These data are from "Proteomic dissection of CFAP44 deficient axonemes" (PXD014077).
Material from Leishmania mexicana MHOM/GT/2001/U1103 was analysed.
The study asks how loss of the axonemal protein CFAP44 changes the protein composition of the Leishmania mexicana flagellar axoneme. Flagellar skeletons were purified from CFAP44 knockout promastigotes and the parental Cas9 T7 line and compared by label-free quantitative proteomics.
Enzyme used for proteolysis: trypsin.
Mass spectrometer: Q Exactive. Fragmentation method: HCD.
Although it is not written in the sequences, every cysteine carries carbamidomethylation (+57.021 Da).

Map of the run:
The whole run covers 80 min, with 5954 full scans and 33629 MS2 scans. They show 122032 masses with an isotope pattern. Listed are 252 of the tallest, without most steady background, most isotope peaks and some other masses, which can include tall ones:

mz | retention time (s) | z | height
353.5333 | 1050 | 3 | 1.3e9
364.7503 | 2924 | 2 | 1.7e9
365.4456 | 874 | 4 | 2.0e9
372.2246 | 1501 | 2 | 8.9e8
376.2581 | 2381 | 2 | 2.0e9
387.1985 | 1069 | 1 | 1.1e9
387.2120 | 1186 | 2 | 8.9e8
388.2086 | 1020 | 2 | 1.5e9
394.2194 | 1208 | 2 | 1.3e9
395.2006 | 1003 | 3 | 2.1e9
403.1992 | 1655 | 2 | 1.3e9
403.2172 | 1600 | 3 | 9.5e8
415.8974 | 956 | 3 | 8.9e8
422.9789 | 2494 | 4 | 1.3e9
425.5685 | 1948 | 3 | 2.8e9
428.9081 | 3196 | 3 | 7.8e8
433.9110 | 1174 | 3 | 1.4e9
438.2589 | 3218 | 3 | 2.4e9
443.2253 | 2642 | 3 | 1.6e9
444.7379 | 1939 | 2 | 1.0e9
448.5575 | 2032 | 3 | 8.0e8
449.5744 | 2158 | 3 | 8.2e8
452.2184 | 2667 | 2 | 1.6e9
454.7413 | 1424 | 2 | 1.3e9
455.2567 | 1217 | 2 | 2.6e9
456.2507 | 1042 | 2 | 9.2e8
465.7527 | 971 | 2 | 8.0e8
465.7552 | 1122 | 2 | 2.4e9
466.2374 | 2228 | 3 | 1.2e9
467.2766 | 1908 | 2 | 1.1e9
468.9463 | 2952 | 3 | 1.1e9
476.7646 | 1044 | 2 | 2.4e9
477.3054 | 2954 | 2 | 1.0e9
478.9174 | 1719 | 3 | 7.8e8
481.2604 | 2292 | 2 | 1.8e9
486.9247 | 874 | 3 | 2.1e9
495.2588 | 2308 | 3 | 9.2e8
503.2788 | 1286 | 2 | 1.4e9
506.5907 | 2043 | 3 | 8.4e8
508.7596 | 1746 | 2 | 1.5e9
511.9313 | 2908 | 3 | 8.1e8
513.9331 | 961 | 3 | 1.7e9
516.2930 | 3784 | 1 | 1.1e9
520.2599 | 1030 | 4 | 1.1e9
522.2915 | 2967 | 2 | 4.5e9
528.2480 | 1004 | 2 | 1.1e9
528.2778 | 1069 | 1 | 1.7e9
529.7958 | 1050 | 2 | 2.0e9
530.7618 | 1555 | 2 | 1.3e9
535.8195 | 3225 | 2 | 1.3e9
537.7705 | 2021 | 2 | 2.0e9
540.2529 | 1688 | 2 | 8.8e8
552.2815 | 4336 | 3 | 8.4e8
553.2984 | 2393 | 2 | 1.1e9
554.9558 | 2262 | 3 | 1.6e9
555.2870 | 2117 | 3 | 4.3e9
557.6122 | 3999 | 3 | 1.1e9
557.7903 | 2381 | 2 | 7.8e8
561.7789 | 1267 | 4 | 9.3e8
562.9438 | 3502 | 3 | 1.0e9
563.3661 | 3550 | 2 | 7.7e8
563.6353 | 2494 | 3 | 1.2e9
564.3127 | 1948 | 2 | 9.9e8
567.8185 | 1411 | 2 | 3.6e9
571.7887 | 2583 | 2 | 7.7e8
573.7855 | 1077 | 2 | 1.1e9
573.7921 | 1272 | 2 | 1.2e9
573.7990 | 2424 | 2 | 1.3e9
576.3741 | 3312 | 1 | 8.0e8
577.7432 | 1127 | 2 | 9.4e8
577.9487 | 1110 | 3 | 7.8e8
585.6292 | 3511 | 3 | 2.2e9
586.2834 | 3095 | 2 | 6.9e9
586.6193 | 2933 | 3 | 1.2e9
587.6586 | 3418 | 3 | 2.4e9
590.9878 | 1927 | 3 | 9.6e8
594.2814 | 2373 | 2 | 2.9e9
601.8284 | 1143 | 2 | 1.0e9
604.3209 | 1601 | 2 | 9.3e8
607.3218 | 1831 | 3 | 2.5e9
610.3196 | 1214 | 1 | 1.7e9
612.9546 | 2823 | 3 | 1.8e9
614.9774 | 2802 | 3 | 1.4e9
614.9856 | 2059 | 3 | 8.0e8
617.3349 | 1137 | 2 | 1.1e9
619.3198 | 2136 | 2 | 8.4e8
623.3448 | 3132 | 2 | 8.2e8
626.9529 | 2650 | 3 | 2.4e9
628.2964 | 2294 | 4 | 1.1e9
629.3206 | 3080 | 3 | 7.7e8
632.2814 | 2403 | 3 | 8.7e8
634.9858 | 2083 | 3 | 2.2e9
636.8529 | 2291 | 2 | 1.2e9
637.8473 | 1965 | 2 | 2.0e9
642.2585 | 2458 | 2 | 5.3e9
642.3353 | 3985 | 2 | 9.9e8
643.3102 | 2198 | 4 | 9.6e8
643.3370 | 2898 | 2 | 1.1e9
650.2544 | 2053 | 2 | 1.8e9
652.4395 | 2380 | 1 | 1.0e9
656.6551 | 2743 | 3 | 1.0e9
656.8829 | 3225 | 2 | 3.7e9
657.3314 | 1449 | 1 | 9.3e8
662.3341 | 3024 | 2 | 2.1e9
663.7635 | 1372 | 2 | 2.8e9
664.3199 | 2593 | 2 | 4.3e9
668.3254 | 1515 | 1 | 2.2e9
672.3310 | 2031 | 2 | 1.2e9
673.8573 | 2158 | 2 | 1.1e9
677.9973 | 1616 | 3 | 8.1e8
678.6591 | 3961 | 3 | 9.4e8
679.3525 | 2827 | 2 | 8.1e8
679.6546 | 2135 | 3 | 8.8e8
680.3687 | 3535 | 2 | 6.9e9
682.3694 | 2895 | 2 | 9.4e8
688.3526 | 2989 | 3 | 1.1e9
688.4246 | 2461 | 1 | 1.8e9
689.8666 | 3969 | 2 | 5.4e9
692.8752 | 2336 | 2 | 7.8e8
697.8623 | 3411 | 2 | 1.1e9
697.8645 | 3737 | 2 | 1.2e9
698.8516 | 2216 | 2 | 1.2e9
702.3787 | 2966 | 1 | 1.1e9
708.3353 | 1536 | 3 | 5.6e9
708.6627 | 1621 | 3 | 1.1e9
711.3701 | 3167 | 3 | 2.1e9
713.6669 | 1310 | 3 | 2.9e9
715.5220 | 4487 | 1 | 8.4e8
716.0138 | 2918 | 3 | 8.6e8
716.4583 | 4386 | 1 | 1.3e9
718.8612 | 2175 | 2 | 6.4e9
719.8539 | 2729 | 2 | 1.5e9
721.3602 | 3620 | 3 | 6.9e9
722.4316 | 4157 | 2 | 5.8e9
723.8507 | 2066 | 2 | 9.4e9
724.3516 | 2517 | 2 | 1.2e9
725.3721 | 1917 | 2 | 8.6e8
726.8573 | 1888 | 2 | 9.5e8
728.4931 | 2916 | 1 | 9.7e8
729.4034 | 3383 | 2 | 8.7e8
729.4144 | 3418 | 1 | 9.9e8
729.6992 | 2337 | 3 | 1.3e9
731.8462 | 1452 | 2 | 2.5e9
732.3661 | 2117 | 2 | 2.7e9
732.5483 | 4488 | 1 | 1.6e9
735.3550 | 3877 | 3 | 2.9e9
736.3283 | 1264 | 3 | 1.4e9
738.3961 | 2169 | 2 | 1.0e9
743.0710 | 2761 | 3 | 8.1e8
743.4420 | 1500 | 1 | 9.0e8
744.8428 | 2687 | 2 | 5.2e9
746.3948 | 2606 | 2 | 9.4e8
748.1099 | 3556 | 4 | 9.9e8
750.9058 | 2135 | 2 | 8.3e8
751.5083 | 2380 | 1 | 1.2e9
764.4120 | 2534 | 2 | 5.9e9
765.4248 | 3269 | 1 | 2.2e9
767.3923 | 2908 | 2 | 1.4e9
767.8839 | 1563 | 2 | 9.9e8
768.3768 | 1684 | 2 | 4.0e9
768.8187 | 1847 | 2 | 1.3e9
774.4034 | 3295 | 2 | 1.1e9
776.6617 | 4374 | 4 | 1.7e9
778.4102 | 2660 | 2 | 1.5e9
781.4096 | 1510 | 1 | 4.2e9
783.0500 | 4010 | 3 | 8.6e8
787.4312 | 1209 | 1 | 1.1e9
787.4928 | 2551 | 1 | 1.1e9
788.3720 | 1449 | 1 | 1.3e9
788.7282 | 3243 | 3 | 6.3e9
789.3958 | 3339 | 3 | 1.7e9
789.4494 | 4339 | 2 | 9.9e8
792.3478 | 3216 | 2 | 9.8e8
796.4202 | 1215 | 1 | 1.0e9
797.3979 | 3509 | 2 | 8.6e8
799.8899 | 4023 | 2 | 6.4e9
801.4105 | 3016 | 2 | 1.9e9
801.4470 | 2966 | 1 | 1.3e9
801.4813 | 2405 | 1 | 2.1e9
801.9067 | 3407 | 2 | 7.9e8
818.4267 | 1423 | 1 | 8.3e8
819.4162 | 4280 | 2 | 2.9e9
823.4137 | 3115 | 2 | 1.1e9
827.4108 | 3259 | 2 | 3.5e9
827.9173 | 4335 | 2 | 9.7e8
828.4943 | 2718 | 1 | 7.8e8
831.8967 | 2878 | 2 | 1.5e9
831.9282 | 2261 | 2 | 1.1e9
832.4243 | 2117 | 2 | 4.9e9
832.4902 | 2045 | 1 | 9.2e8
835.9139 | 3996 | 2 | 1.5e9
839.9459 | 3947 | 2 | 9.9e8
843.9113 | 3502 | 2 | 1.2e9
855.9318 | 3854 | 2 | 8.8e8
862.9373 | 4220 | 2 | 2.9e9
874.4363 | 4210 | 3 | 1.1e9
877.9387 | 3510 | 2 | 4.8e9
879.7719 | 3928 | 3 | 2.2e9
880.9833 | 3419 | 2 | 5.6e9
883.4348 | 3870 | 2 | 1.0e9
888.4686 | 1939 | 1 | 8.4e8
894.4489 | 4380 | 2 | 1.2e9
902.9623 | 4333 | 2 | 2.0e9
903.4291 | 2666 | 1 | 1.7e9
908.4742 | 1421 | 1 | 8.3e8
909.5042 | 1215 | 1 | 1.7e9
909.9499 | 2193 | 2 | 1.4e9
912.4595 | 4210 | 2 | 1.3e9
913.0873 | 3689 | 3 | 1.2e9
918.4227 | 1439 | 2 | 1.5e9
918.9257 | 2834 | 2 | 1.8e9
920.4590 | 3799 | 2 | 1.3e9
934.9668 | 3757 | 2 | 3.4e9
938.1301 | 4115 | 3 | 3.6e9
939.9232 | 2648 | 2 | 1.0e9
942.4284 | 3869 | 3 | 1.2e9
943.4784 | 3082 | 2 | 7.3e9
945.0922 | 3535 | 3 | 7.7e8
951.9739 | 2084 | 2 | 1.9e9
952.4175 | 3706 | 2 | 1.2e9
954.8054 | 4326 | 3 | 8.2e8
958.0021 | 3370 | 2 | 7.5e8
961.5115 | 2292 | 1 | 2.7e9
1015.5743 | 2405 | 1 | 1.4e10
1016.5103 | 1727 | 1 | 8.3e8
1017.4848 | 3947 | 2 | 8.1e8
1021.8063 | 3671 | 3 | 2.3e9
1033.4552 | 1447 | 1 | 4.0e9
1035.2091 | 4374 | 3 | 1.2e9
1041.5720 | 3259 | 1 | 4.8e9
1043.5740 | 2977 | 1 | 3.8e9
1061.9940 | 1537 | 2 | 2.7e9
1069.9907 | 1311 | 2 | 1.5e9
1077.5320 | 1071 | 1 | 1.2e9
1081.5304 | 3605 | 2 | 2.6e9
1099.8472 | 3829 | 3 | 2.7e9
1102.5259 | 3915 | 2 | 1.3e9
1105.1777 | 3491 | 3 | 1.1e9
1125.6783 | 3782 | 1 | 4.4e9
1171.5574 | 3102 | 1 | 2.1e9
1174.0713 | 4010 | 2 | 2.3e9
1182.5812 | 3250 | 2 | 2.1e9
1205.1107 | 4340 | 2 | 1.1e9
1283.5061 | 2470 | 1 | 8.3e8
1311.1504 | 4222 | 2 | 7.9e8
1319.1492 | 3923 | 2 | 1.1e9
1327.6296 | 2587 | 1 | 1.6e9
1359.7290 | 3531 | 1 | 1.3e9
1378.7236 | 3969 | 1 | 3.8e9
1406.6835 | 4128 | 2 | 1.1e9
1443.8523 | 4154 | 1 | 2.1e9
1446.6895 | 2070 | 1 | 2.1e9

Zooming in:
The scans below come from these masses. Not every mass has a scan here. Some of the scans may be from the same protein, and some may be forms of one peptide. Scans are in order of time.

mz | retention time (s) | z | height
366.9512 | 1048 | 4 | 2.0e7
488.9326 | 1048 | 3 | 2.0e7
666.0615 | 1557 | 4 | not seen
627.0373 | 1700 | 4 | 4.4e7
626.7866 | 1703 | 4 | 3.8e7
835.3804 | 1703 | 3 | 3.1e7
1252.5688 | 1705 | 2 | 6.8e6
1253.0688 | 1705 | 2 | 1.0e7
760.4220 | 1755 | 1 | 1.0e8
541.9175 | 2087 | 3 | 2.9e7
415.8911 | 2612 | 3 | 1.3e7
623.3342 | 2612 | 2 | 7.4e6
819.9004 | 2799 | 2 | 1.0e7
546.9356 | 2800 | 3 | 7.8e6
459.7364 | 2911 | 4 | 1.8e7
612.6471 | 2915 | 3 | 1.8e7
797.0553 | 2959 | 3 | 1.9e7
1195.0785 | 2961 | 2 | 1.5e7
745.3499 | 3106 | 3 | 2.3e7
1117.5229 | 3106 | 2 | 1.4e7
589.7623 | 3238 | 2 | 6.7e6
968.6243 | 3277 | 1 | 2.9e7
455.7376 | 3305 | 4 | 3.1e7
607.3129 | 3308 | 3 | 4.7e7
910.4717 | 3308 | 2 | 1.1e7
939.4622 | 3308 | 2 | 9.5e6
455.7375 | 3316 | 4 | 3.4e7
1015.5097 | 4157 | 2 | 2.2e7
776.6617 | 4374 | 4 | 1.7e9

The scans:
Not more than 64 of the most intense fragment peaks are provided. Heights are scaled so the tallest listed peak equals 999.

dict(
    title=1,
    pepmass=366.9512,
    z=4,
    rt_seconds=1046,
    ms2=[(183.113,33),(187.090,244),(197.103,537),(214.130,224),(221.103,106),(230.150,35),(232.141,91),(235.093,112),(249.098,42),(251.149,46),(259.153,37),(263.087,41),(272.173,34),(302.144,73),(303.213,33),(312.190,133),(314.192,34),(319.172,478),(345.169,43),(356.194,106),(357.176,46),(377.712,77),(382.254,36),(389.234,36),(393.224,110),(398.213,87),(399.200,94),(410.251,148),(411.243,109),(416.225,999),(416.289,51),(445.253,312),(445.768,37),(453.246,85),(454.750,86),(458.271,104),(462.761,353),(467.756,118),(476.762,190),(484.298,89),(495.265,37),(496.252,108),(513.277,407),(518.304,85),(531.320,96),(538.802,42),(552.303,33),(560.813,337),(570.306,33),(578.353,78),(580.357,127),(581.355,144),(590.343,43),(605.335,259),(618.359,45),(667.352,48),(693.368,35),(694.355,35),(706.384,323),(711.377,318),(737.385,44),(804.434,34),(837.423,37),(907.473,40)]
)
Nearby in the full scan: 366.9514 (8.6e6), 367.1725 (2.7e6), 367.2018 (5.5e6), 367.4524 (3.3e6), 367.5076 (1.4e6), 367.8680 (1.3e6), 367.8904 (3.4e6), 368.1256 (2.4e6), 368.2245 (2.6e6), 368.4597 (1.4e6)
Assigned peaks: y2 +GR = 232.14; y3 +S = 319.17; y4 +P = 416.23; y5 +P = 513.28; y7 +PT = 711.38; y7^2 = 356.19; y11^2 = 560.81; y13^3 +GR = 445.25; b3 +MGR = 345.17; b7^2 = 377.71; b9^2 +PT = 476.76; y2-H2O = 214.13; y3-NH3 = 302.14; y4-H2O = 398.21; y4-NH3 = 399.20; y5-H2O = 495.27; y5-NH3 = 496.25; y7-H2O = 693.37; y7-NH3 = 694.36; y9-NH3 = 907.47; y11-NH3^2 = 552.30; b7-NH3 = 737.39; b9-H2O^2 = 467.76; internal GRPV = 410.25
Assignment: MGRPVGRPTPPSGR, high
Source protein: C2HC/C3H-type domain-containing protein (LMXM_36_0490, E9ASG6)

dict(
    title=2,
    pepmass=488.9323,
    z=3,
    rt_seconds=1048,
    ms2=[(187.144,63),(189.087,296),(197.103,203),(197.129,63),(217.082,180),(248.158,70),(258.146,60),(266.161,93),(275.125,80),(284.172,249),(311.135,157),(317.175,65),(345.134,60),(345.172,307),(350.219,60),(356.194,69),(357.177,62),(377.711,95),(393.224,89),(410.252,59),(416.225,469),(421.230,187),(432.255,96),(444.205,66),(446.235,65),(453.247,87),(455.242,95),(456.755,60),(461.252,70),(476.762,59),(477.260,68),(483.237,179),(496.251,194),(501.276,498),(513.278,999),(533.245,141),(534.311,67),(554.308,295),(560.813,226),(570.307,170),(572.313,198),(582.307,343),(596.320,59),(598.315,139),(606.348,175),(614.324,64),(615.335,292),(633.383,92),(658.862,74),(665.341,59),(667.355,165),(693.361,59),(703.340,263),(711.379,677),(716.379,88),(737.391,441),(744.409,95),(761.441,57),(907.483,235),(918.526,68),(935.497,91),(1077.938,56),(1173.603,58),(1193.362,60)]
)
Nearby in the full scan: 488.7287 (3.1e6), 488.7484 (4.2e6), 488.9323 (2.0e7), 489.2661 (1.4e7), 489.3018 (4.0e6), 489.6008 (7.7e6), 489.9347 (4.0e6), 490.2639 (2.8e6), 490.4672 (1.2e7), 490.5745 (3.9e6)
The same neutral mass as scan 1, in a different charge state and at about the same time. The peaks in common include that scan's b3, b7^2, b9^2, y4, y5, y7, y7^2 and y11^2.
Assigned peaks: y4 = 416.23; y5 +P = 513.28; y6 +T = 614.32; y7 +P = 711.38; y7^2 = 356.19; y11^2 = 560.81; b3 +MGR = 345.17; b6 +PVG = 598.32; b7^2 +R = 377.71; b9^2 +PT = 476.76; y5-NH3 = 496.25; y6-H2O = 596.32; y7-H2O = 693.36; y9-NH3 = 907.48; y13-NH3^2 = 658.86; b7-NH3 = 737.39; b9-NH3 = 935.50; a3 = 317.18; internal PV = 197.13; internal GRPV = 410.25; b9^2 iso1 = 477.26
Assignment: MGRPVGRPTPPSGR, fairly high
Source protein: C2HC/C3H-type domain-containing protein (LMXM_36_0490, E9ASG6)

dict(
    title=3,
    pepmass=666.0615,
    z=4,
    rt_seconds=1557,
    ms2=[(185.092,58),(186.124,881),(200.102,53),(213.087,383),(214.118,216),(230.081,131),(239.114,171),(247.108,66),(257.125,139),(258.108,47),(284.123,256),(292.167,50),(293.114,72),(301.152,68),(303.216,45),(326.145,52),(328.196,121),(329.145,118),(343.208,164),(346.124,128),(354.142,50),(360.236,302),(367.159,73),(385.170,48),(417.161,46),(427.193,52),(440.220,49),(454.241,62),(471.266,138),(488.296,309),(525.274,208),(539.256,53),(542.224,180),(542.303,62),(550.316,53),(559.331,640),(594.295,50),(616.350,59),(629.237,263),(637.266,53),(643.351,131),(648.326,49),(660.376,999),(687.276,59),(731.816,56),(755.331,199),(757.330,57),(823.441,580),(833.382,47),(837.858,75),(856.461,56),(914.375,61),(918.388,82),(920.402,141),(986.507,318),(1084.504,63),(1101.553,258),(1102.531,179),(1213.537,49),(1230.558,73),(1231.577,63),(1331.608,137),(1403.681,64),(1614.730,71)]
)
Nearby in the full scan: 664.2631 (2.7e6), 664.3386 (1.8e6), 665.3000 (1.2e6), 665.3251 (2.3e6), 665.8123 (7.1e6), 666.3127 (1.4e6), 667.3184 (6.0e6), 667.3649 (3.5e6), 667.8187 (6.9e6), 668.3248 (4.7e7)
Assigned peaks: y2 +KR = 303.22; y3 +G = 360.24; y4 +Q = 488.30; y5 +A = 559.33; y6 +T = 660.38; y7 +Y = 823.44; y8 +Y = 986.51; y9 +D = 1101.55; y10 +E = 1230.56; y11 +T = 1331.61; y14 +PDA = 1614.73; b2 +NV = 214.12; b3 +S = 301.15; b5 +TH = 539.26; b7 +TD = 755.33; b8 +Y = 918.39; b15^2 = 837.86; y3-NH3 = 343.21; y4-NH3 = 471.27; y5-NH3 = 542.30; y6-NH3 = 643.35; y9-NH3 = 1084.50; y10-NH3 = 1213.54; b3-NH3 = 284.12; b4-NH3 = 385.17; a2 = 186.12; internal PD-CO = 185.09; internal AQ = 200.10; internal PD = 213.09; internal TH = 239.11; internal AQG = 257.13; internal YK = 292.17; internal STH = 326.15; internal TED = 346.12; internal HTD = 354.14; internal DATE = 417.16; internal STHT = 427.19; internal PDATED = 629.24
Assignment: NVSTHTDYKPDATEDYYTAQGKR as its M+1 isotope, high
Source protein: Cyclophilin type peptidyl-prolyl cis-trans isomerase (LMXM_01_0220, E9AJA8)

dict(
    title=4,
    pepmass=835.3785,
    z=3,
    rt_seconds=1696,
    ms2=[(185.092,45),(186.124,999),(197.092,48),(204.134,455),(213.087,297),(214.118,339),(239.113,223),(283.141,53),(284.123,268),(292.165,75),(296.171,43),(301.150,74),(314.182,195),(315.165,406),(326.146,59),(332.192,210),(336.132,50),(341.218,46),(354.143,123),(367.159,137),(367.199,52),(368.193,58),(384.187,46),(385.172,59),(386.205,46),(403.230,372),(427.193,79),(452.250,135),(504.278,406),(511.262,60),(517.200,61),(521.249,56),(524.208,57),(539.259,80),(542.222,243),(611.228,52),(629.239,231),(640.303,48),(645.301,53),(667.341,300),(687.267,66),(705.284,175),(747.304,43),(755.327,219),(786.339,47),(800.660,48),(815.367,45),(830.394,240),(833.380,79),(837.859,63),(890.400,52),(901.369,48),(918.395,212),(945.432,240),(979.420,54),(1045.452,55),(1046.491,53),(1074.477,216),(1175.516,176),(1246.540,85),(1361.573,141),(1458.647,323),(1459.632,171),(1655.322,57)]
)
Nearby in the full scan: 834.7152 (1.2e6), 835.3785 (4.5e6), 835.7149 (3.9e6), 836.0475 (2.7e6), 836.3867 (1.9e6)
Assigned peaks: y2 +GK = 204.13; y3 +Q = 332.19; y4 +A = 403.23; y5 +T = 504.28; y6 +Y = 667.34; y7 +Y = 830.39; y8 +D = 945.43; y9 +E = 1074.48; y10 +T = 1175.52; y11 +A = 1246.54; y12 +D = 1361.57; y13 +P = 1458.65; b2 +NV = 214.12; b3 +S = 301.15; b5 +TH = 539.26; b6 +T = 640.30; b7 +D = 755.33; b8 +Y = 918.40; b9 +K = 1046.49; b15^2 = 837.86; y3-H2O = 314.18; y3-NH3 = 315.17; y4-NH3 = 386.21; b2-NH3 = 197.09; b3-H2O = 283.14; b3-NH3 = 284.12; b4-H2O = 384.19; b4-NH3 = 385.17; b5-H2O = 521.25; b8-NH3 = 901.37; a2 = 186.12; a5 = 511.26; a8 = 890.40; internal PD-CO = 185.09; internal PD = 213.09; internal TH = 239.11; internal YK = 292.17; internal STH = 326.15; internal HTD-H2O = 336.13; internal HTD = 354.14; internal STHT = 427.19; internal HTDY = 517.20; internal PDATED = 629.24
Assignment: NVSTHTDYKPDATEDYYTAQGK, high
Source protein: Cyclophilin type peptidyl-prolyl cis-trans isomerase (LMXM_01_0220, E9AJA8)

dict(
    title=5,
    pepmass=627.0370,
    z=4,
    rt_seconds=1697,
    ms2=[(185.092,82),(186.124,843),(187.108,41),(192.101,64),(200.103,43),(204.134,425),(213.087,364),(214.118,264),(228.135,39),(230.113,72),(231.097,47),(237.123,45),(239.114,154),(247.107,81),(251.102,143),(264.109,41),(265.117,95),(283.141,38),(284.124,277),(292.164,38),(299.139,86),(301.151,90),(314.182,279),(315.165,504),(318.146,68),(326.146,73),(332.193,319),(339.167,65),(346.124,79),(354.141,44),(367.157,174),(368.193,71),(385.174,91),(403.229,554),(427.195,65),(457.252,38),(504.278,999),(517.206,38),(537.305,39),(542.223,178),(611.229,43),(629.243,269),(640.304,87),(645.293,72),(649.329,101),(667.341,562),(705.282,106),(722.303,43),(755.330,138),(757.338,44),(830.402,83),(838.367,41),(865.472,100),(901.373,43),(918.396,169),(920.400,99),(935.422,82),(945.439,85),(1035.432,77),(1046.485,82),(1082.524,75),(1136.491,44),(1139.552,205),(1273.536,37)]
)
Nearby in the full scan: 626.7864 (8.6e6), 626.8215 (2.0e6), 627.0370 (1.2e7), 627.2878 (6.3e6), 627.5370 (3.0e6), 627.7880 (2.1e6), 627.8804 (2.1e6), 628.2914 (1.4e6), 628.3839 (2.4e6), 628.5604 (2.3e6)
Assigned peaks: y2 +GK = 204.13; y3 +Q = 332.19; y4 +A = 403.23; y5 +T = 504.28; y6 +Y = 667.34; y7 +Y = 830.40; y8 +D = 945.44; b2 +NV = 214.12; b3 +S = 301.15; b6 +THT = 640.30; b7 +D = 755.33; b8 +Y = 918.40; b9 +K = 1046.49; y2-NH3 = 187.11; y3-H2O = 314.18; y3-NH3 = 315.17; y6-H2O = 649.33; b3-H2O = 283.14; b3-NH3 = 284.12; b4-NH3 = 385.17; b8-NH3 = 901.37; a2 = 186.12; internal PD-CO = 185.09; internal AQ = 200.10; internal PD = 213.09; internal TE = 231.10; internal YT-CO = 237.12; internal TH = 239.11; internal YT-H2O = 247.11; internal YT = 265.12; internal YK = 292.16; internal STH = 326.15; internal TED = 346.12; internal HTD = 354.14; internal STHT = 427.20; internal HTDY = 517.21; internal PDATED = 629.24
Assignment: NVSTHTDYKPDATEDYYTAQGK as its M+1 isotope, high
Source protein: Cyclophilin type peptidyl-prolyl cis-trans isomerase (LMXM_01_0220, E9AJA8)

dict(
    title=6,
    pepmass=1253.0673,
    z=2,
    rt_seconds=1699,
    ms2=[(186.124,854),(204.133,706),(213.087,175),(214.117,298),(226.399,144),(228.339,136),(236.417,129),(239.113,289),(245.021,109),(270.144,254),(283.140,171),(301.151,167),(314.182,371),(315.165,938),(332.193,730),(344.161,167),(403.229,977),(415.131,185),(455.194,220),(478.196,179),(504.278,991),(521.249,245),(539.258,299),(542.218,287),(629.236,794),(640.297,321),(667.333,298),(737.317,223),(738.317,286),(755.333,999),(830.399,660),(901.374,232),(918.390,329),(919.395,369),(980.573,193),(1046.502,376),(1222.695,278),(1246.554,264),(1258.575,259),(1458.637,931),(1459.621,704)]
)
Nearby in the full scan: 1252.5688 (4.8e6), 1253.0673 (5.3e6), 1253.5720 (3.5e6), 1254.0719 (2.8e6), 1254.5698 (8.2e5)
Assigned peaks: y2 +GK = 204.13; y3 +Q = 332.19; y4 +A = 403.23; y5 +T = 504.28; y6 +Y = 667.33; y7 +Y = 830.40; y11 = 1246.55; y13 +PD = 1458.64; b2 +NV = 214.12; b3 +S = 301.15; b5 +TH = 539.26; b6 +T = 640.30; b7 +D = 755.33; b8 +Y = 918.39; b9 +K = 1046.50; b11 +PD = 1258.58; b16^2 = 919.40; y3-H2O = 314.18; y3-NH3 = 315.17; b3-H2O = 283.14; b5-H2O = 521.25; b7-H2O = 737.32; b7-NH3 = 738.32; b8-NH3 = 901.37; a2 = 186.12; internal PD = 213.09; internal TH = 239.11; internal PDATED = 629.24
Assignment: NVSTHTDYKPDATEDYYTAQGK as its M+1 isotope, high
Source protein: Cyclophilin type peptidyl-prolyl cis-trans isomerase (LMXM_01_0220, E9AJA8)

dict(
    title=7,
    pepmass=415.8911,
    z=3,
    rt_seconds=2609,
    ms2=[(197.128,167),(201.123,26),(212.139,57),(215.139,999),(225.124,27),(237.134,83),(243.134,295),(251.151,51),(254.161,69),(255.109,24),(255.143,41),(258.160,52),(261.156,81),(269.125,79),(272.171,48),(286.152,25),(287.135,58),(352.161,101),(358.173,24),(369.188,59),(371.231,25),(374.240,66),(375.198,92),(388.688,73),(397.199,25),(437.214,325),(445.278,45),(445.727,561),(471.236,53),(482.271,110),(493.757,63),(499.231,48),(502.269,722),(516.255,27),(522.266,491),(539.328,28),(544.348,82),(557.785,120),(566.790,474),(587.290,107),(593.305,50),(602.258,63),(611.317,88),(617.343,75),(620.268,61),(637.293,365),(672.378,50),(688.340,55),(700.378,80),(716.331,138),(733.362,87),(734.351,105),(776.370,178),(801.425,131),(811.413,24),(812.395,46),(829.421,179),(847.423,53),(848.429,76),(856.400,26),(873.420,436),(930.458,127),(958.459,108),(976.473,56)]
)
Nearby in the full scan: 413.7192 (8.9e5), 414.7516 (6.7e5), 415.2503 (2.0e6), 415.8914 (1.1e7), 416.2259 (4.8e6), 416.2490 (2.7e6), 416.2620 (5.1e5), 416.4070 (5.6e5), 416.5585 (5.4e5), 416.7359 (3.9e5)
Assigned peaks: y3 +AER = 375.20; y4 +F = 522.27; y5 +D = 637.29; y6^2 +R = 397.20; y7^2 +P = 445.73; y8^2 +L = 502.27; y9^2 +E = 566.79; b2 +LE = 243.13; y2-H2O = 286.15; y2-NH3 = 287.14; y3-NH3 = 358.17; y5-NH3 = 620.27; y6-NH3 = 776.37; y6-NH3^2 = 388.69; y7-NH3 = 873.42; y7-NH3^2 = 437.21; y8-NH3^2 = 493.76; y9-H2O^2 = 557.79; b2-H2O = 225.12; a2 = 215.14; internal PR = 254.16; internal PRD = 369.19; internal LPRD = 482.27; internal PRDF = 516.26; internal PRDFA = 587.29; internal PRDFAE = 716.33
Assignment: LELPRDFAER, high
Source protein: Cyclophilin type peptidyl-prolyl cis-trans isomerase (LMXM_01_0220, E9AJA8)

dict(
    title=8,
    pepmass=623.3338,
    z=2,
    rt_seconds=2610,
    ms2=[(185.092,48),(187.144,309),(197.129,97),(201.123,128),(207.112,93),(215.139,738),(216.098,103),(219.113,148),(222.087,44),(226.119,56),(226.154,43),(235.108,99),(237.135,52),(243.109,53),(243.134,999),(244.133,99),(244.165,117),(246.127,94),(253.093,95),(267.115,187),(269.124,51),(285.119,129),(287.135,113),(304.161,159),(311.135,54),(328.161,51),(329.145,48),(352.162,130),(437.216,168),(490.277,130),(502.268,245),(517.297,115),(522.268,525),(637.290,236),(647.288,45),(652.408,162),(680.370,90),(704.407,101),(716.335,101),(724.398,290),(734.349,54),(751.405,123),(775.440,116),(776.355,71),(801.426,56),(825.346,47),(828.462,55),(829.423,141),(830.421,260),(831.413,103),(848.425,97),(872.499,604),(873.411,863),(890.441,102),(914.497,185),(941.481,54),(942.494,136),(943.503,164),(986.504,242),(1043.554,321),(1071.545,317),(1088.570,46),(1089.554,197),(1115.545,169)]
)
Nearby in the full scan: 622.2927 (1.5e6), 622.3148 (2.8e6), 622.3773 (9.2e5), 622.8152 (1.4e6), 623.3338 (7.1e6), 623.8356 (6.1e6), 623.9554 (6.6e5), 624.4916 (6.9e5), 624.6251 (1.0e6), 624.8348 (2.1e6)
The same neutral mass as scan 7, at another charge and at about the same time. Recurring here: that scan's b2, y4, y5 and y8^2.
Assigned peaks: y2 +ER = 304.16; y4 +FA = 522.27; y5 +D = 637.29; y7 +PR = 890.44; y8^2 +L = 502.27; b2 +LE = 243.13; b6 = 724.40; b8 +FA = 942.49; b9 +E = 1071.55; y2-NH3 = 287.14; y7-NH3 = 873.41; y7-NH3^2 = 437.22; y8-NH3 = 986.50; y9-NH3 = 1115.55; a2 = 215.14; a9 = 1043.55; internal FA = 219.11; internal PRDFAE = 716.34
Assignment: LELPRDFAER, high
Source protein: Cyclophilin type peptidyl-prolyl cis-trans isomerase (LMXM_01_0220, E9AJA8)

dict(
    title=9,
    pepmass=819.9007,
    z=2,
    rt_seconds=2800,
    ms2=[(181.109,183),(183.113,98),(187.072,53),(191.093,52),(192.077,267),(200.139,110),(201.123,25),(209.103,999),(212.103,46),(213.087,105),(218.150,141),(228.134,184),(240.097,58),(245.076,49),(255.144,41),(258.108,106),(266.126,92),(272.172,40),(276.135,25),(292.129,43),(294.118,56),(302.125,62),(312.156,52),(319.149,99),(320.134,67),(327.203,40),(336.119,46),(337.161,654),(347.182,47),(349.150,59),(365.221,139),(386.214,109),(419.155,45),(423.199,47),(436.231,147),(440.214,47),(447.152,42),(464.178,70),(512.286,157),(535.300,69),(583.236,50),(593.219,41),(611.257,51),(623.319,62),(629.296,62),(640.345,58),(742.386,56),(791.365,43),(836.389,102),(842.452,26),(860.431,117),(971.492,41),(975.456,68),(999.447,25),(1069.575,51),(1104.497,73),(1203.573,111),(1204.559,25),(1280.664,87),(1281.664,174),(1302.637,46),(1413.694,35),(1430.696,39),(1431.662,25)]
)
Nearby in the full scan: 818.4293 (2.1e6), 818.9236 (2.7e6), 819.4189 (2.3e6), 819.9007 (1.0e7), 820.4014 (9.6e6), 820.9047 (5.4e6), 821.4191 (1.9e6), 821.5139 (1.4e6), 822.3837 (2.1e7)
Assigned peaks: y2 +AK = 218.15; y3 +F = 365.22; y4 +F = 512.29; y5 +Q = 640.35; y7 +GY = 860.43; y8 +D = 975.46; y9 +E = 1104.50; y10 +V = 1203.57; y11 +V = 1302.64; y12 +Q = 1430.70; b2 +AH = 209.10; b3 +Q = 337.16; b4 +V = 436.23; b5 +V = 535.30; b8 +EDG = 836.39; b9 +Y = 999.45; y2-H2O = 200.14; y2-NH3 = 201.12; y5-NH3 = 623.32; b2-H2O = 191.09; b3-H2O = 319.15; b3-NH3 = 320.13; a2 = 181.11; internal QV = 228.13; internal ED = 245.08; internal HQ = 266.13; internal QF = 276.14; internal YQ = 292.13; internal QVV = 327.20; internal DGY = 336.12; internal GYQ = 349.15; internal QFF = 423.20; internal DGYQ = 464.18
Assignment: AHQVVEDGYQFFAK, high
Source protein: Serine/threonine-protein phosphatase (LMXM_28_0690, E9AZN0)
Apparently also in the isolation window: EGAVPDVQVIGADGGPR, 2+, precursor 818.92. Ions: b2 = 187.07; b3 = 258.11; y2 = 272.17; y4 = 386.21; y7 = 629.30; y8 = 742.39; y13 = 1280.66

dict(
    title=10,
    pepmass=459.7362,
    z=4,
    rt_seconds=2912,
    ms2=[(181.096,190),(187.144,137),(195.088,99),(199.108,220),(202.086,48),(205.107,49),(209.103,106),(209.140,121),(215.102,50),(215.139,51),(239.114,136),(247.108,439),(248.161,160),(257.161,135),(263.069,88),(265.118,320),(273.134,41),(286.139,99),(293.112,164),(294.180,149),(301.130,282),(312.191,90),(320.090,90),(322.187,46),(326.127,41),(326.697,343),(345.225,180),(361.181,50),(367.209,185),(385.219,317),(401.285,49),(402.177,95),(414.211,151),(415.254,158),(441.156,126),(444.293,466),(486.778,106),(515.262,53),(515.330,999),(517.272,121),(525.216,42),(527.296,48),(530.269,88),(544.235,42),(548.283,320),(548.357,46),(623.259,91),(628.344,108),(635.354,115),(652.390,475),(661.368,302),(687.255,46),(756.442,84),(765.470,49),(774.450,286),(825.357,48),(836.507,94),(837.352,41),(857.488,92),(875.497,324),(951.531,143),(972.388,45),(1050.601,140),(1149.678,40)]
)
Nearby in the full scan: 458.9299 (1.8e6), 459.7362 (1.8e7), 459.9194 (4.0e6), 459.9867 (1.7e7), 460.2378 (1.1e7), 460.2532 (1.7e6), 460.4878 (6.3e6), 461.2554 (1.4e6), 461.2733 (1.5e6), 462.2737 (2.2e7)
Assigned peaks: y3 +AVR = 345.23; y4 +V = 444.29; y5 +A = 515.33; y6 +H = 652.39; y6^2 = 326.70; y7 +I = 765.47; y8 +A = 836.51; y9 +D = 951.53; y10 +V = 1050.60; y11 +V = 1149.68; b2 +VM(ox) = 247.11; b6 = 687.26; y2-NH3 = 257.16; y6-NH3 = 635.35; b6-CH4SO = 623.26; internal VDA = 286.14; internal M(ox)DG = 320.09; internal AIH = 322.19; internal GMH = 326.13; internal DGMH = 441.16
Assignment: VM(ox)DGMHVVDAIHAVAVR, fairly high; alternatively VMDGM(ox)HVVDAIHAVAVR, very low
The peaks do not settle the modification site.
Source protein: Cyclophilin type peptidyl-prolyl cis-trans isomerase (LMXM_01_0220, E9AJA8)
Apparently also in the isolation window: EYLPTIIYHTK, 3+, precursor 459.92. Ions: y2 = 248.16; b2 = 293.11; y3 = 385.22; y4 = 548.28; y5 = 661.37; y6 = 774.45; y7 = 875.50

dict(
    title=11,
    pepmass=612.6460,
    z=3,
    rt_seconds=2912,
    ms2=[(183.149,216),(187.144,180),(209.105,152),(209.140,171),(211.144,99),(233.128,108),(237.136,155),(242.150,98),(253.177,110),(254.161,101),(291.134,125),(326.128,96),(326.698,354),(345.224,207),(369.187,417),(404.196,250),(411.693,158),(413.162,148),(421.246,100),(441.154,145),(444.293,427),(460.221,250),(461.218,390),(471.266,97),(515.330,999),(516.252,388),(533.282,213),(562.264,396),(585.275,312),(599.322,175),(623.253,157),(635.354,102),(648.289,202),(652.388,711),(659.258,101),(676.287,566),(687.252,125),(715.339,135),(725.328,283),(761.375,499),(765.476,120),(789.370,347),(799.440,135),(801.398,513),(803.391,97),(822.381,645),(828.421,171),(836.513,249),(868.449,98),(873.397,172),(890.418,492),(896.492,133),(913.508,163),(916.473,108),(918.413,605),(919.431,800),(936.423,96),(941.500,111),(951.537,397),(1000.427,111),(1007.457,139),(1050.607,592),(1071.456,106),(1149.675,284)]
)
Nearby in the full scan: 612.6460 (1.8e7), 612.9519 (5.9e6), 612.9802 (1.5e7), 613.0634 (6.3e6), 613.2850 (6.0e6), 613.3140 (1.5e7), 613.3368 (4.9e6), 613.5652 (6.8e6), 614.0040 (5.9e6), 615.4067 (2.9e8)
Same neutral mass as scan 10, in a different charge state and at about the same time. A modification may sit on another residue here, which would move the fragments between the two sites. The peaks in common include that scan's y5, y6, y6^2, y7, y8, y9, y10 and y11.
Assigned peaks: y3 +AVR = 345.22; y4 +V = 444.29; y5 +A = 515.33; y6 +H = 652.39; y6^2 = 326.70; y7 +I = 765.48; y8 +A = 836.51; y9 +D = 951.54; y10 +V = 1050.61; y11 +V = 1149.68; b6 = 687.25; b9 +VVD = 1000.43; b10 +A = 1071.46; b9-CH4SO = 936.42; b10-CH4SO = 1007.46; internal AVA = 242.15
Assignment: VMDGM(ox)HVVDAIHAVAVR, medium; alternatively VM(ox)DGMHVVDAIHAVAVR, very low
The peaks do not settle the modification site.
Source protein: Cyclophilin type peptidyl-prolyl cis-trans isomerase (LMXM_01_0220, E9AJA8)

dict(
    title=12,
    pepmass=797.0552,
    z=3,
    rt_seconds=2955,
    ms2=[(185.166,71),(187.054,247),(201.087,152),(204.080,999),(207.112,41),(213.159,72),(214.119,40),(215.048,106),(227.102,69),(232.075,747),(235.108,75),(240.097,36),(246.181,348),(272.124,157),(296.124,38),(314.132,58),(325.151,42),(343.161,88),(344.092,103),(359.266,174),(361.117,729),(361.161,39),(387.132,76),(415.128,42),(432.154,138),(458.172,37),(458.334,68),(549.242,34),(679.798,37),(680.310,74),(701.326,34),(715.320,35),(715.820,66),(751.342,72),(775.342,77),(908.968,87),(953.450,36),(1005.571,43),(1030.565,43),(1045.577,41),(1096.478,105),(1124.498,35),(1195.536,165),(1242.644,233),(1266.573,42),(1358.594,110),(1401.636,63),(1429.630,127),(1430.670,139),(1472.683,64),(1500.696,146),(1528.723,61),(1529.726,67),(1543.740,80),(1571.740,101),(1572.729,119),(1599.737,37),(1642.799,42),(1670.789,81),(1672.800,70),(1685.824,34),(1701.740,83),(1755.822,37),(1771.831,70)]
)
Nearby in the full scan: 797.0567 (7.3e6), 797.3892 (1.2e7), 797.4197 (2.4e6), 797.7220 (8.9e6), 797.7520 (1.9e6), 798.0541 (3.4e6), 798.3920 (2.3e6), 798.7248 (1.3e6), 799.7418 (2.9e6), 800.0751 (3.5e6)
Assigned peaks: y2 +VK = 246.18; y3 +I = 359.27; y4 +V = 458.33; b2 +CA = 232.08; b3 +E = 361.12; b4 +A = 432.15; a2 = 204.08; internal VI-CO = 185.17; internal AE = 201.09; internal AY-CO = 207.11; internal VI = 213.16; internal VN = 214.12; internal PE = 227.10; internal AY = 235.11; internal AEA = 272.12; internal PES-H2O = 296.12; internal PES = 314.13; internal AEAA = 343.16; internal NDRY = 549.24
Assignment: CAEAAAYVNDRYPESYAVIVK, fairly high
Source protein: Cyclophilin type peptidyl-prolyl cis-trans isomerase (LMXM_01_0220, E9AJA8)

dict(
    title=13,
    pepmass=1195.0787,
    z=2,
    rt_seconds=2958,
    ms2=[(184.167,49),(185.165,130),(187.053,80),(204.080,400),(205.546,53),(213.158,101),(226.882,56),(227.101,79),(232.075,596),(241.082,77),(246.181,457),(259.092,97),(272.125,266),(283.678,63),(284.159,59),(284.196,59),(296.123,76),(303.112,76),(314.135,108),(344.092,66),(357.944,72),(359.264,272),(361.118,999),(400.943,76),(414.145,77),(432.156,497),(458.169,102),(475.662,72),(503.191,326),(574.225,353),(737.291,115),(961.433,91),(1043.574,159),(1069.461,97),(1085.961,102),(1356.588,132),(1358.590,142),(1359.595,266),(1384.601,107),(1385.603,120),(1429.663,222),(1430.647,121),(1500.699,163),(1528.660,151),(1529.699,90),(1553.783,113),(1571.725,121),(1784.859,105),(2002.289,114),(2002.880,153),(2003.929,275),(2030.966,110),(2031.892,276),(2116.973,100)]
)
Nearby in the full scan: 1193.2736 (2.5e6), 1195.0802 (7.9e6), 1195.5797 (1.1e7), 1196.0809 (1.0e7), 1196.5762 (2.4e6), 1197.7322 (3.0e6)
The same neutral mass as scan 12, in a different charge state and at about the same time. The peaks in common include scan 12's b2, b3, b4, y2 and y3.
Assigned peaks: y2 +VK = 246.18; y3 +I = 359.26; y13 = 1553.78; b2 +CA = 232.08; b3 +E = 361.12; b4 +A = 432.16; b5 +A = 503.19; b6 +A = 574.23; b7 +Y = 737.29; b12 = 1384.60; b4-H2O = 414.15; a2 = 204.08; internal VI-CO = 185.17; internal VI = 213.16; internal PE = 227.10; internal AEA = 272.13; internal AVI = 284.20; internal PES-H2O = 296.12; internal PES = 314.14; b12 iso1 = 1385.60
Assignment: CAEAAAYVNDRYPESYAVIVK, high
Source protein: Cyclophilin type peptidyl-prolyl cis-trans isomerase (LMXM_01_0220, E9AJA8)

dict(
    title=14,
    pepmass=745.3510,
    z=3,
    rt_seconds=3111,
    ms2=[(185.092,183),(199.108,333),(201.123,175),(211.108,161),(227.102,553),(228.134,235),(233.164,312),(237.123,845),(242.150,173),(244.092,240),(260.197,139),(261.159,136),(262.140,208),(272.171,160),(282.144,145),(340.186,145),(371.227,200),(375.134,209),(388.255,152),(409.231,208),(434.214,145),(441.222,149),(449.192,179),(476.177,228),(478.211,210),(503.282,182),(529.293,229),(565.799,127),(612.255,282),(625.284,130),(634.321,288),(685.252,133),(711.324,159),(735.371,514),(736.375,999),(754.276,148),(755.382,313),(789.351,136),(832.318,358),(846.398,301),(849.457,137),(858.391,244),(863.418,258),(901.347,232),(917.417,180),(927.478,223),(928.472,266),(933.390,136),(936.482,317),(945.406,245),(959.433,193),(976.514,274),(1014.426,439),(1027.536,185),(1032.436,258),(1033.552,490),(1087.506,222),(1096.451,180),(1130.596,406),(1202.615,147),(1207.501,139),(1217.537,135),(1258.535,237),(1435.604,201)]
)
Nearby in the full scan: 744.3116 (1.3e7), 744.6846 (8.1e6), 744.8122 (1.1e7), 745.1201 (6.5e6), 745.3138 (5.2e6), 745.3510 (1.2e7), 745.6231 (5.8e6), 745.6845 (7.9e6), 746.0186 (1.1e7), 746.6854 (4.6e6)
Assigned peaks: y2 +IK = 260.20; y3 +Q = 388.26; y4 +D = 503.28; y5 +M = 634.32; y6 +T = 735.37; y7 +Q = 863.42; y8 +L = 976.51; y10 +PE = 1202.62; b2 +IF = 261.16; b7 = 832.32; b8 +L = 945.41; b9 +S = 1032.44; b11 +PE = 1258.54; y3-NH3 = 371.23; y7-NH3 = 846.40; b9-H2O = 1014.43; a2 = 233.16; a8 = 917.42; internal GGL = 228.13; internal PEL = 340.19; internal MDQ = 375.13
Assignment: IFCCHGGLSPELQTMDQIK, high
Source protein: Serine/threonine-protein phosphatase (LMXM_28_0690, E9AZN0)

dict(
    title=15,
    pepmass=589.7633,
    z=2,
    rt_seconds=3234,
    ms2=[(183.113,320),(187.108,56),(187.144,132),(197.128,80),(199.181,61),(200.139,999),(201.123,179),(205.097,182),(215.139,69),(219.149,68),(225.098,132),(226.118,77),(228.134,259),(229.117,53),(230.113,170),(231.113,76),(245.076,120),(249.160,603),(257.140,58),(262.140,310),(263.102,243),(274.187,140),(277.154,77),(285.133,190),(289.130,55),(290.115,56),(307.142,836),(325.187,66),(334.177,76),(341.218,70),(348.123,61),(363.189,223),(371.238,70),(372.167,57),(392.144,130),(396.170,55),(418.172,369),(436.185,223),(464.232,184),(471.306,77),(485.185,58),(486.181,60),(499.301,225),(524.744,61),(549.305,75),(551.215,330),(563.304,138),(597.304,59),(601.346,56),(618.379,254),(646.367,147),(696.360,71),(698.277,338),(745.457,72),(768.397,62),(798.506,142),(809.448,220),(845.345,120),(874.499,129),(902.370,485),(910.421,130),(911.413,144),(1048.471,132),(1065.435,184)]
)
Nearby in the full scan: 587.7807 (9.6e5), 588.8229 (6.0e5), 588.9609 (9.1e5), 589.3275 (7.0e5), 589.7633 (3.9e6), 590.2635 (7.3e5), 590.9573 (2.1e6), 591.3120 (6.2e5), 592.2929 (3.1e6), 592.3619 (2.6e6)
Assigned peaks: y2 +CK = 307.14; y3 +E = 436.19; y4 +D = 551.22; y5 +F = 698.28; y6 +F = 845.35; y7 +G = 902.37; y8 +Y = 1065.44; b2 +IY = 277.15; b3 +G = 334.18; y2-NH3 = 290.12; y3-H2O = 418.17; a2 = 249.16; internal FDE = 392.14
Assignment: IYGFFDECK, high
Source protein: Serine/threonine-protein phosphatase (LMXM_28_0690, E9AZN0)
Apparently also in the isolation window: NLLTQFHSMEVTTDK, 3+, precursor 588.62. Ions: b2 = 228.13; y2 = 262.14; b3 = 341.22; y3 = 363.19; y4 = 464.23; y5 = 563.30; y8 = 910.42

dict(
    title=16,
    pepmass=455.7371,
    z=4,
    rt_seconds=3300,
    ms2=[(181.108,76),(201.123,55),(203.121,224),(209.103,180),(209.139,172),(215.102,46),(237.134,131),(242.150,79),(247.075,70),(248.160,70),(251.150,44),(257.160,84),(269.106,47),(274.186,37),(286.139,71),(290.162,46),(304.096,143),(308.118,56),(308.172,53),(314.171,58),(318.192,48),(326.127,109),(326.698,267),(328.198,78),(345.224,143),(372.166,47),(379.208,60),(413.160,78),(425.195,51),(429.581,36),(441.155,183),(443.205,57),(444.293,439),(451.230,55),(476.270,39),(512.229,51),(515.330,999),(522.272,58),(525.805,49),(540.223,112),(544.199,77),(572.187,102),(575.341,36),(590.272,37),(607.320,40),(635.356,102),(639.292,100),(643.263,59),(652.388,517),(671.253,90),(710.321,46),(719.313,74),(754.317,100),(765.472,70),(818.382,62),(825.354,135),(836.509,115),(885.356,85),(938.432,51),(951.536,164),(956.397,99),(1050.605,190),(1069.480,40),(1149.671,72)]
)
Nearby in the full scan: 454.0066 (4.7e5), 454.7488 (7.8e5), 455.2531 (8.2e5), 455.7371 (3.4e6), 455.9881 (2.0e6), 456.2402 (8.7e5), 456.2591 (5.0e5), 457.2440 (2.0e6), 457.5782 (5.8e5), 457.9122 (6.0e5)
Relative to scan 10, this peptide measures about 16.00 Da lighter. Shared peaks include scan 10's y5, y6, y6^2, y7, y8, y9, y10 and y11.
Assigned peaks: y2 +VR = 274.19; y3 +A = 345.22; y4 +V = 444.29; y5 +A = 515.33; y6 +H = 652.39; y6^2 = 326.70; y7 +I = 765.47; y8 +A = 836.51; y9 +D = 951.54; y9^2 = 476.27; y10 +V = 1050.61; y10^2 = 525.81; y11 +V = 1149.67; y11^2 = 575.34; y12^3 +H = 429.58; y2-NH3 = 257.16; y3-NH3 = 328.20; y6-NH3 = 635.36; a2 = 203.12; internal HA-CO = 181.11; internal HA = 209.10; internal HV-CO = 209.14; internal VD = 215.10; internal HV = 237.13; internal AVA = 242.15; internal MD = 247.08; internal IH = 251.15; internal MH = 269.11; internal VDA = 286.14; internal MDG = 304.10; internal HAV = 308.17; internal VVD = 314.17; internal GMH = 326.13; internal HAVA = 379.21; internal GMHV = 425.20; internal DGMH = 441.16; internal HVVD = 451.23
Assignment: VMDGMHVVDAIHAVAVR, high
Source protein: Cyclophilin type peptidyl-prolyl cis-trans isomerase (LMXM_01_0220, E9AJA8)

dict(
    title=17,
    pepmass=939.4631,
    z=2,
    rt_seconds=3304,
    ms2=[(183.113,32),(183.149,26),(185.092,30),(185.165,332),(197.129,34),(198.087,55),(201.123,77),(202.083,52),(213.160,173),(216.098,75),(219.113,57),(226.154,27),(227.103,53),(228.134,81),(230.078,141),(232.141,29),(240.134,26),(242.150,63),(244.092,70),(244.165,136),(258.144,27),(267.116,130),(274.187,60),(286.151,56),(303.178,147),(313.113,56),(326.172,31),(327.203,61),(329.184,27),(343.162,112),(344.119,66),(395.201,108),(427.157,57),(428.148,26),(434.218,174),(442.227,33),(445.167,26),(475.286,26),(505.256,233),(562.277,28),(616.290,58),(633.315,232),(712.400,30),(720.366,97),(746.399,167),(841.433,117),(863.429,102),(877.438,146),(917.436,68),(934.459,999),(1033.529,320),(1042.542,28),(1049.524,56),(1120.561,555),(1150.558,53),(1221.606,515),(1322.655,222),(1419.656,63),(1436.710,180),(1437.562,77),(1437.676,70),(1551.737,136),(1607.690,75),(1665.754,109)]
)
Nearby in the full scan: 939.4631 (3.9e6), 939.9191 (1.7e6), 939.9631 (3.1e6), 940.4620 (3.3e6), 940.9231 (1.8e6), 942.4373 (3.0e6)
Assigned peaks: y3 +GRA = 303.18; y4 +M = 434.22; y5 +A = 505.26; y6 +Q = 633.32; y7 +L = 746.40; y8 +M = 877.44; y9 +G = 934.46; y10 +V = 1033.53; y11 +S = 1120.56; y12 +T = 1221.61; y13 +T = 1322.66; y14 +N = 1436.71; y15 +D = 1551.74; b2 +VL = 213.16; b3 +N = 327.20; b4 +D = 442.23; y3-NH3 = 286.15; y6-NH3 = 616.29; y9-NH3 = 917.44; a2 = 185.17; internal NT-H2O = 198.09; internal ND-CO = 202.08; internal NT = 216.10; internal LN = 228.13; internal ND = 230.08; internal LQ = 242.15; internal LND = 343.16; internal NDN = 344.12; internal NDNT = 445.17
Assignment: VLNDNTTSVGMLQAMGRA, high
Source protein: C2HC/C3H-type domain-containing protein (LMXM_36_0490, E9ASG6)

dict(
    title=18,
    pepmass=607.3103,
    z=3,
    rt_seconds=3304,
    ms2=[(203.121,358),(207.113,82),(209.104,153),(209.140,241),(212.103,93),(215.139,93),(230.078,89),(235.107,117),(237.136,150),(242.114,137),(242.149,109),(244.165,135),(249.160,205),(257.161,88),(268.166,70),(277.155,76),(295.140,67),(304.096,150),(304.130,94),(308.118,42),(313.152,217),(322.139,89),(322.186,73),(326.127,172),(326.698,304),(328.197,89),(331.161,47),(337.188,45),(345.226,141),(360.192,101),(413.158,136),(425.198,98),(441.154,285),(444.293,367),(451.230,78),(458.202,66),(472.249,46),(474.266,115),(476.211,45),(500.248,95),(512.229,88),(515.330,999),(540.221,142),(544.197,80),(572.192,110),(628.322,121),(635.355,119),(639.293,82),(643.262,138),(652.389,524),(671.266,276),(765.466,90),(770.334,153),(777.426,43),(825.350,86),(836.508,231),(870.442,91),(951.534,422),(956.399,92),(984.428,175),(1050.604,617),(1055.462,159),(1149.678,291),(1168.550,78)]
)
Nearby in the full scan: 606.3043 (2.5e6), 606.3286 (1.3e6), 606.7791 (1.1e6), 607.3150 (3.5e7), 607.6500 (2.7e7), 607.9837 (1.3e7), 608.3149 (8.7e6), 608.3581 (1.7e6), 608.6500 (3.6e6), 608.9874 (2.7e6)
The same neutral mass as scan 16, at another charge and at about the same time. The peaks in common include that scan's y5, y6, y6^2, y7, y8, y9, y10 and y11.
Assigned peaks: y3 +AVR = 345.23; y4 +V = 444.29; y5 +A = 515.33; y6 +H = 652.39; y6^2 = 326.70; y7 +I = 765.47; y8 +A = 836.51; y9 +D = 951.53; y10 +V = 1050.60; y11 +V = 1149.68; b6 = 671.27; b7 +V = 770.33; b9 +VD = 984.43; b10 +A = 1055.46; b11 +I = 1168.55; y2-NH3 = 257.16; y3-NH3 = 328.20; y6-NH3 = 635.36; a2 = 203.12; internal HA = 209.10; internal HV-CO = 209.14; internal HV = 237.14; internal AVA = 242.15; internal MDG = 304.10; internal AIH = 322.19; internal GMH = 326.13; internal GMHV = 425.20; internal DGMH = 441.15; internal HVVD = 451.23
Assignment: VMDGMHVVDAIHAVAVR, fairly high
Source protein: Cyclophilin type peptidyl-prolyl cis-trans isomerase (LMXM_01_0220, E9AJA8)

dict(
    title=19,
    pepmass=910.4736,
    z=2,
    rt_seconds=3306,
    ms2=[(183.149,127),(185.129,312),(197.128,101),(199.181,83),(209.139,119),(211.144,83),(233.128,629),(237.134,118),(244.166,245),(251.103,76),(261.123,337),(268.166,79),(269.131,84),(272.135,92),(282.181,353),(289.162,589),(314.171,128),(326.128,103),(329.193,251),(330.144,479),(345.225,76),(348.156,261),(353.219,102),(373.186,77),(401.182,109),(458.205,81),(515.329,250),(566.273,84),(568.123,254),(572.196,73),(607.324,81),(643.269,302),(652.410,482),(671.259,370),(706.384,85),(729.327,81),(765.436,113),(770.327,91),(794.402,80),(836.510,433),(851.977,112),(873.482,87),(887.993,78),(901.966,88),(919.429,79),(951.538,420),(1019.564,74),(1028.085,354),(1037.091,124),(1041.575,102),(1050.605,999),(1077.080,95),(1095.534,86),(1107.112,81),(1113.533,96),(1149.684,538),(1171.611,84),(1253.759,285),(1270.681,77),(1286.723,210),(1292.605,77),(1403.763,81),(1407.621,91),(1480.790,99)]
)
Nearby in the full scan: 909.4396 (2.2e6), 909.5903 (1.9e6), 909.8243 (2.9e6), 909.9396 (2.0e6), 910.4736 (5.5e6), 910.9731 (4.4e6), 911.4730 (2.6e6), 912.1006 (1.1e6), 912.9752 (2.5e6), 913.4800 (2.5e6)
Same neutral mass as scan 16, in a different charge state and at about the same time. Shared peaks include scan 16's y3, y5, y8, y9, y10 and y11.
Assigned peaks: y3 +AVR = 345.23; y5 +AV = 515.33; y8 +AIH = 836.51; y9 +D = 951.54; y10 +V = 1050.61; y11 +V = 1149.68; y12 +H = 1286.72; b6 = 671.26; b7 +V = 770.33; a6 = 643.27; precursor-NH3^2 = 901.97; internal VVD = 314.17; internal GMH = 326.13
Assignment: VMDGMHVVDAIHAVAVR, fairly high
Source protein: Cyclophilin type peptidyl-prolyl cis-trans isomerase (LMXM_01_0220, E9AJA8)

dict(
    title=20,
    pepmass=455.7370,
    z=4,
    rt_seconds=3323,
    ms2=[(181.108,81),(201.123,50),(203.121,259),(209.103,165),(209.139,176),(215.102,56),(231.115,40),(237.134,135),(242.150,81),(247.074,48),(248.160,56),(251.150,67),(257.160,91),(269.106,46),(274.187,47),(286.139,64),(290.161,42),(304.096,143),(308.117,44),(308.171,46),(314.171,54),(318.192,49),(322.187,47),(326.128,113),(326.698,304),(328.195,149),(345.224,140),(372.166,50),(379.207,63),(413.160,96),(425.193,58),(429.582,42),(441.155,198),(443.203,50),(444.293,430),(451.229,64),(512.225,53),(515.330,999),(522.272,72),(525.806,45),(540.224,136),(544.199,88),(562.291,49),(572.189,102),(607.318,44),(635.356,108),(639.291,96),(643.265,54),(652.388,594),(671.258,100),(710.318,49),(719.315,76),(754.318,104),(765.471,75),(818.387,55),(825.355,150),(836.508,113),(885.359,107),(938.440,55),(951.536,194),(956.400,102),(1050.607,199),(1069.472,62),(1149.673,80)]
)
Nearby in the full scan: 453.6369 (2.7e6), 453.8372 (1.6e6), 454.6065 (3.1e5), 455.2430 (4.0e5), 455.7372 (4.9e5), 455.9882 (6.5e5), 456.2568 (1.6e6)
The same precursor as scan 16 and at about the same time. Recurring here: that scan's y6^2, y7, y8, y9, y10, y10^2, y11 and y12^3.
Assigned peaks: y2 +VR = 274.19; y3 +A = 345.22; y4 +V = 444.29; y5 +A = 515.33; y6 +H = 652.39; y6^2 = 326.70; y7 +I = 765.47; y8 +A = 836.51; y9 +D = 951.54; y10 +V = 1050.61; y10^2 = 525.81; y11 +V = 1149.67; y12^3 +H = 429.58; b2 +VM = 231.12; b6 = 671.26; y2-NH3 = 257.16; y3-NH3 = 328.20; y6-NH3 = 635.36; a2 = 203.12; a6 = 643.27; precursor^3 = 607.32; internal HA-CO = 181.11; internal HA = 209.10; internal HV-CO = 209.14; internal VD = 215.10; internal HV = 237.13; internal AVA = 242.15; internal MD = 247.07; internal IH = 251.15; internal MH = 269.11; internal VDA = 286.14; internal MDG = 304.10; internal HAV = 308.17; internal VVD = 314.17; internal AIH = 322.19; internal GMH = 326.13; internal HAVA = 379.21; internal GMHV = 425.19; internal DGMH = 441.16; internal HVVD = 451.23
Assignment: VMDGMHVVDAIHAVAVR, high
Source protein: Cyclophilin type peptidyl-prolyl cis-trans isomerase (LMXM_01_0220, E9AJA8)

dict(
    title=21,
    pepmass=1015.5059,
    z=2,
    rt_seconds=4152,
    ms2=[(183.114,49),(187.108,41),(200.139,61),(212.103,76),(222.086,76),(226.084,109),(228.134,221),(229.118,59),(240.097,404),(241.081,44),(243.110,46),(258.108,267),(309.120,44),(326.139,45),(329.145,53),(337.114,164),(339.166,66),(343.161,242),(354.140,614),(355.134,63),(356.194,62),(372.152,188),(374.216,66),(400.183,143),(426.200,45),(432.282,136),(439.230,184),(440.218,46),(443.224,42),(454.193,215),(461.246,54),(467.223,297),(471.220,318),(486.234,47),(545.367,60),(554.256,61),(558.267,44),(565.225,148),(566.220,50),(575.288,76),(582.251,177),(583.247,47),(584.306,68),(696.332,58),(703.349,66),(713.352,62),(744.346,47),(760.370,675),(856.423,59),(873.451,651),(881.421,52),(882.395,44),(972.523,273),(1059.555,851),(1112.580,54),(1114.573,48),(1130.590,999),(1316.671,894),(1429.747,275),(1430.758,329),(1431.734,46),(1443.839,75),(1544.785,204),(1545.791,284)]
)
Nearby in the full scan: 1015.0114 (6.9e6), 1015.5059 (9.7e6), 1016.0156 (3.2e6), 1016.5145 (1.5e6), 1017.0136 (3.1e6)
Assigned peaks: no ion series assigned
Assignment: unknown

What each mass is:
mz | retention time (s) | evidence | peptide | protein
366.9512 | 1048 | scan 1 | MGRPVGRPTPPSGR | C2HC/C3H-type domain-containing protein (E9ASG6)
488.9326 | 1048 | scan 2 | MGRPVGRPTPPSGR | C2HC/C3H-type domain-containing protein (E9ASG6)
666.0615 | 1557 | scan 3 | NVSTHTDYKPDATEDYYTAQGKR as its M+1 isotope | Cyclophilin type peptidyl-prolyl cis-trans isomerase (E9AJA8)
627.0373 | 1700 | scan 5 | NVSTHTDYKPDATEDYYTAQGK as its M+1 isotope | Cyclophilin type peptidyl-prolyl cis-trans isomerase (E9AJA8)
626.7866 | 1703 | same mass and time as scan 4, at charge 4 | NVSTHTDYKPDATEDYYTAQGK | Cyclophilin type peptidyl-prolyl cis-trans isomerase (E9AJA8)
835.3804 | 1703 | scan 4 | NVSTHTDYKPDATEDYYTAQGK | Cyclophilin type peptidyl-prolyl cis-trans isomerase (E9AJA8)
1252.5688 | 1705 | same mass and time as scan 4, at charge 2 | NVSTHTDYKPDATEDYYTAQGK | Cyclophilin type peptidyl-prolyl cis-trans isomerase (E9AJA8)
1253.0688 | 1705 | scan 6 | NVSTHTDYKPDATEDYYTAQGK as its M+1 isotope | Cyclophilin type peptidyl-prolyl cis-trans isomerase (E9AJA8)
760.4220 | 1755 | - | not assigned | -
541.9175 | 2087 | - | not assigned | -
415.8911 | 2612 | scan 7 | LELPRDFAER | Cyclophilin type peptidyl-prolyl cis-trans isomerase (E9AJA8)
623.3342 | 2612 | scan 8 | LELPRDFAER | Cyclophilin type peptidyl-prolyl cis-trans isomerase (E9AJA8)
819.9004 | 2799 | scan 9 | AHQVVEDGYQFFAK | Serine/threonine-protein phosphatase (E9AZN0)
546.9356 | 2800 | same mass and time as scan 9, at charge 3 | AHQVVEDGYQFFAK | Serine/threonine-protein phosphatase (E9AZN0)
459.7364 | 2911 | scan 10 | VM(ox)DGMHVVDAIHAVAVR (site uncertain) | Cyclophilin type peptidyl-prolyl cis-trans isomerase (E9AJA8)
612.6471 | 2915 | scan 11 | VMDGM(ox)HVVDAIHAVAVR (site uncertain) | Cyclophilin type peptidyl-prolyl cis-trans isomerase (E9AJA8)
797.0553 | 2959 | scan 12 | CAEAAAYVNDRYPESYAVIVK | Cyclophilin type peptidyl-prolyl cis-trans isomerase (E9AJA8)
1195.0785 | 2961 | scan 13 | CAEAAAYVNDRYPESYAVIVK | Cyclophilin type peptidyl-prolyl cis-trans isomerase (E9AJA8)
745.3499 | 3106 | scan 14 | IFCCHGGLSPELQTMDQIK | Serine/threonine-protein phosphatase (E9AZN0)
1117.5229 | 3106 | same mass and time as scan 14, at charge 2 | IFCCHGGLSPELQTMDQIK | Serine/threonine-protein phosphatase (E9AZN0)
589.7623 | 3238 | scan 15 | IYGFFDECK | Serine/threonine-protein phosphatase (E9AZN0)
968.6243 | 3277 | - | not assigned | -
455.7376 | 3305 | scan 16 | VMDGMHVVDAIHAVAVR | Cyclophilin type peptidyl-prolyl cis-trans isomerase (E9AJA8)
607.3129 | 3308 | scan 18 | VMDGMHVVDAIHAVAVR | Cyclophilin type peptidyl-prolyl cis-trans isomerase (E9AJA8)
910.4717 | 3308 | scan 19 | VMDGMHVVDAIHAVAVR | Cyclophilin type peptidyl-prolyl cis-trans isomerase (E9AJA8)
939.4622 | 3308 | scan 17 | VLNDNTTSVGMLQAMGRA | C2HC/C3H-type domain-containing protein (E9ASG6)
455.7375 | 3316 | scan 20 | VMDGMHVVDAIHAVAVR | Cyclophilin type peptidyl-prolyl cis-trans isomerase (E9AJA8)
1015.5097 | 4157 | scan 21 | not assigned | -
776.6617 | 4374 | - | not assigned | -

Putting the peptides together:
- Scans 1, 2 and 17: 2 peptides of C2HC/C3H-type domain-containing protein (LMXM_36_0490, E9ASG6). These scans cover residues 290-303 and 331-348 of its 348 residues.
- Scans 3, 4, 5, 6, 7, 8, 10, 11, 12, 13, 16, 18, 19 and 20: 5 peptides of Cyclophilin type peptidyl-prolyl cis-trans isomerase (LMXM_01_0220, E9AJA8). These scans cover residues 21-51, 115-137 and 297-313 of its 334 residues.
- Scans 9, 14 and 15: 3 peptides of Serine/threonine-protein phosphatase (LMXM_28_0690, E9AZN0). These scans cover residues 127-135, 163-181 and 241-254 of its 301 residues.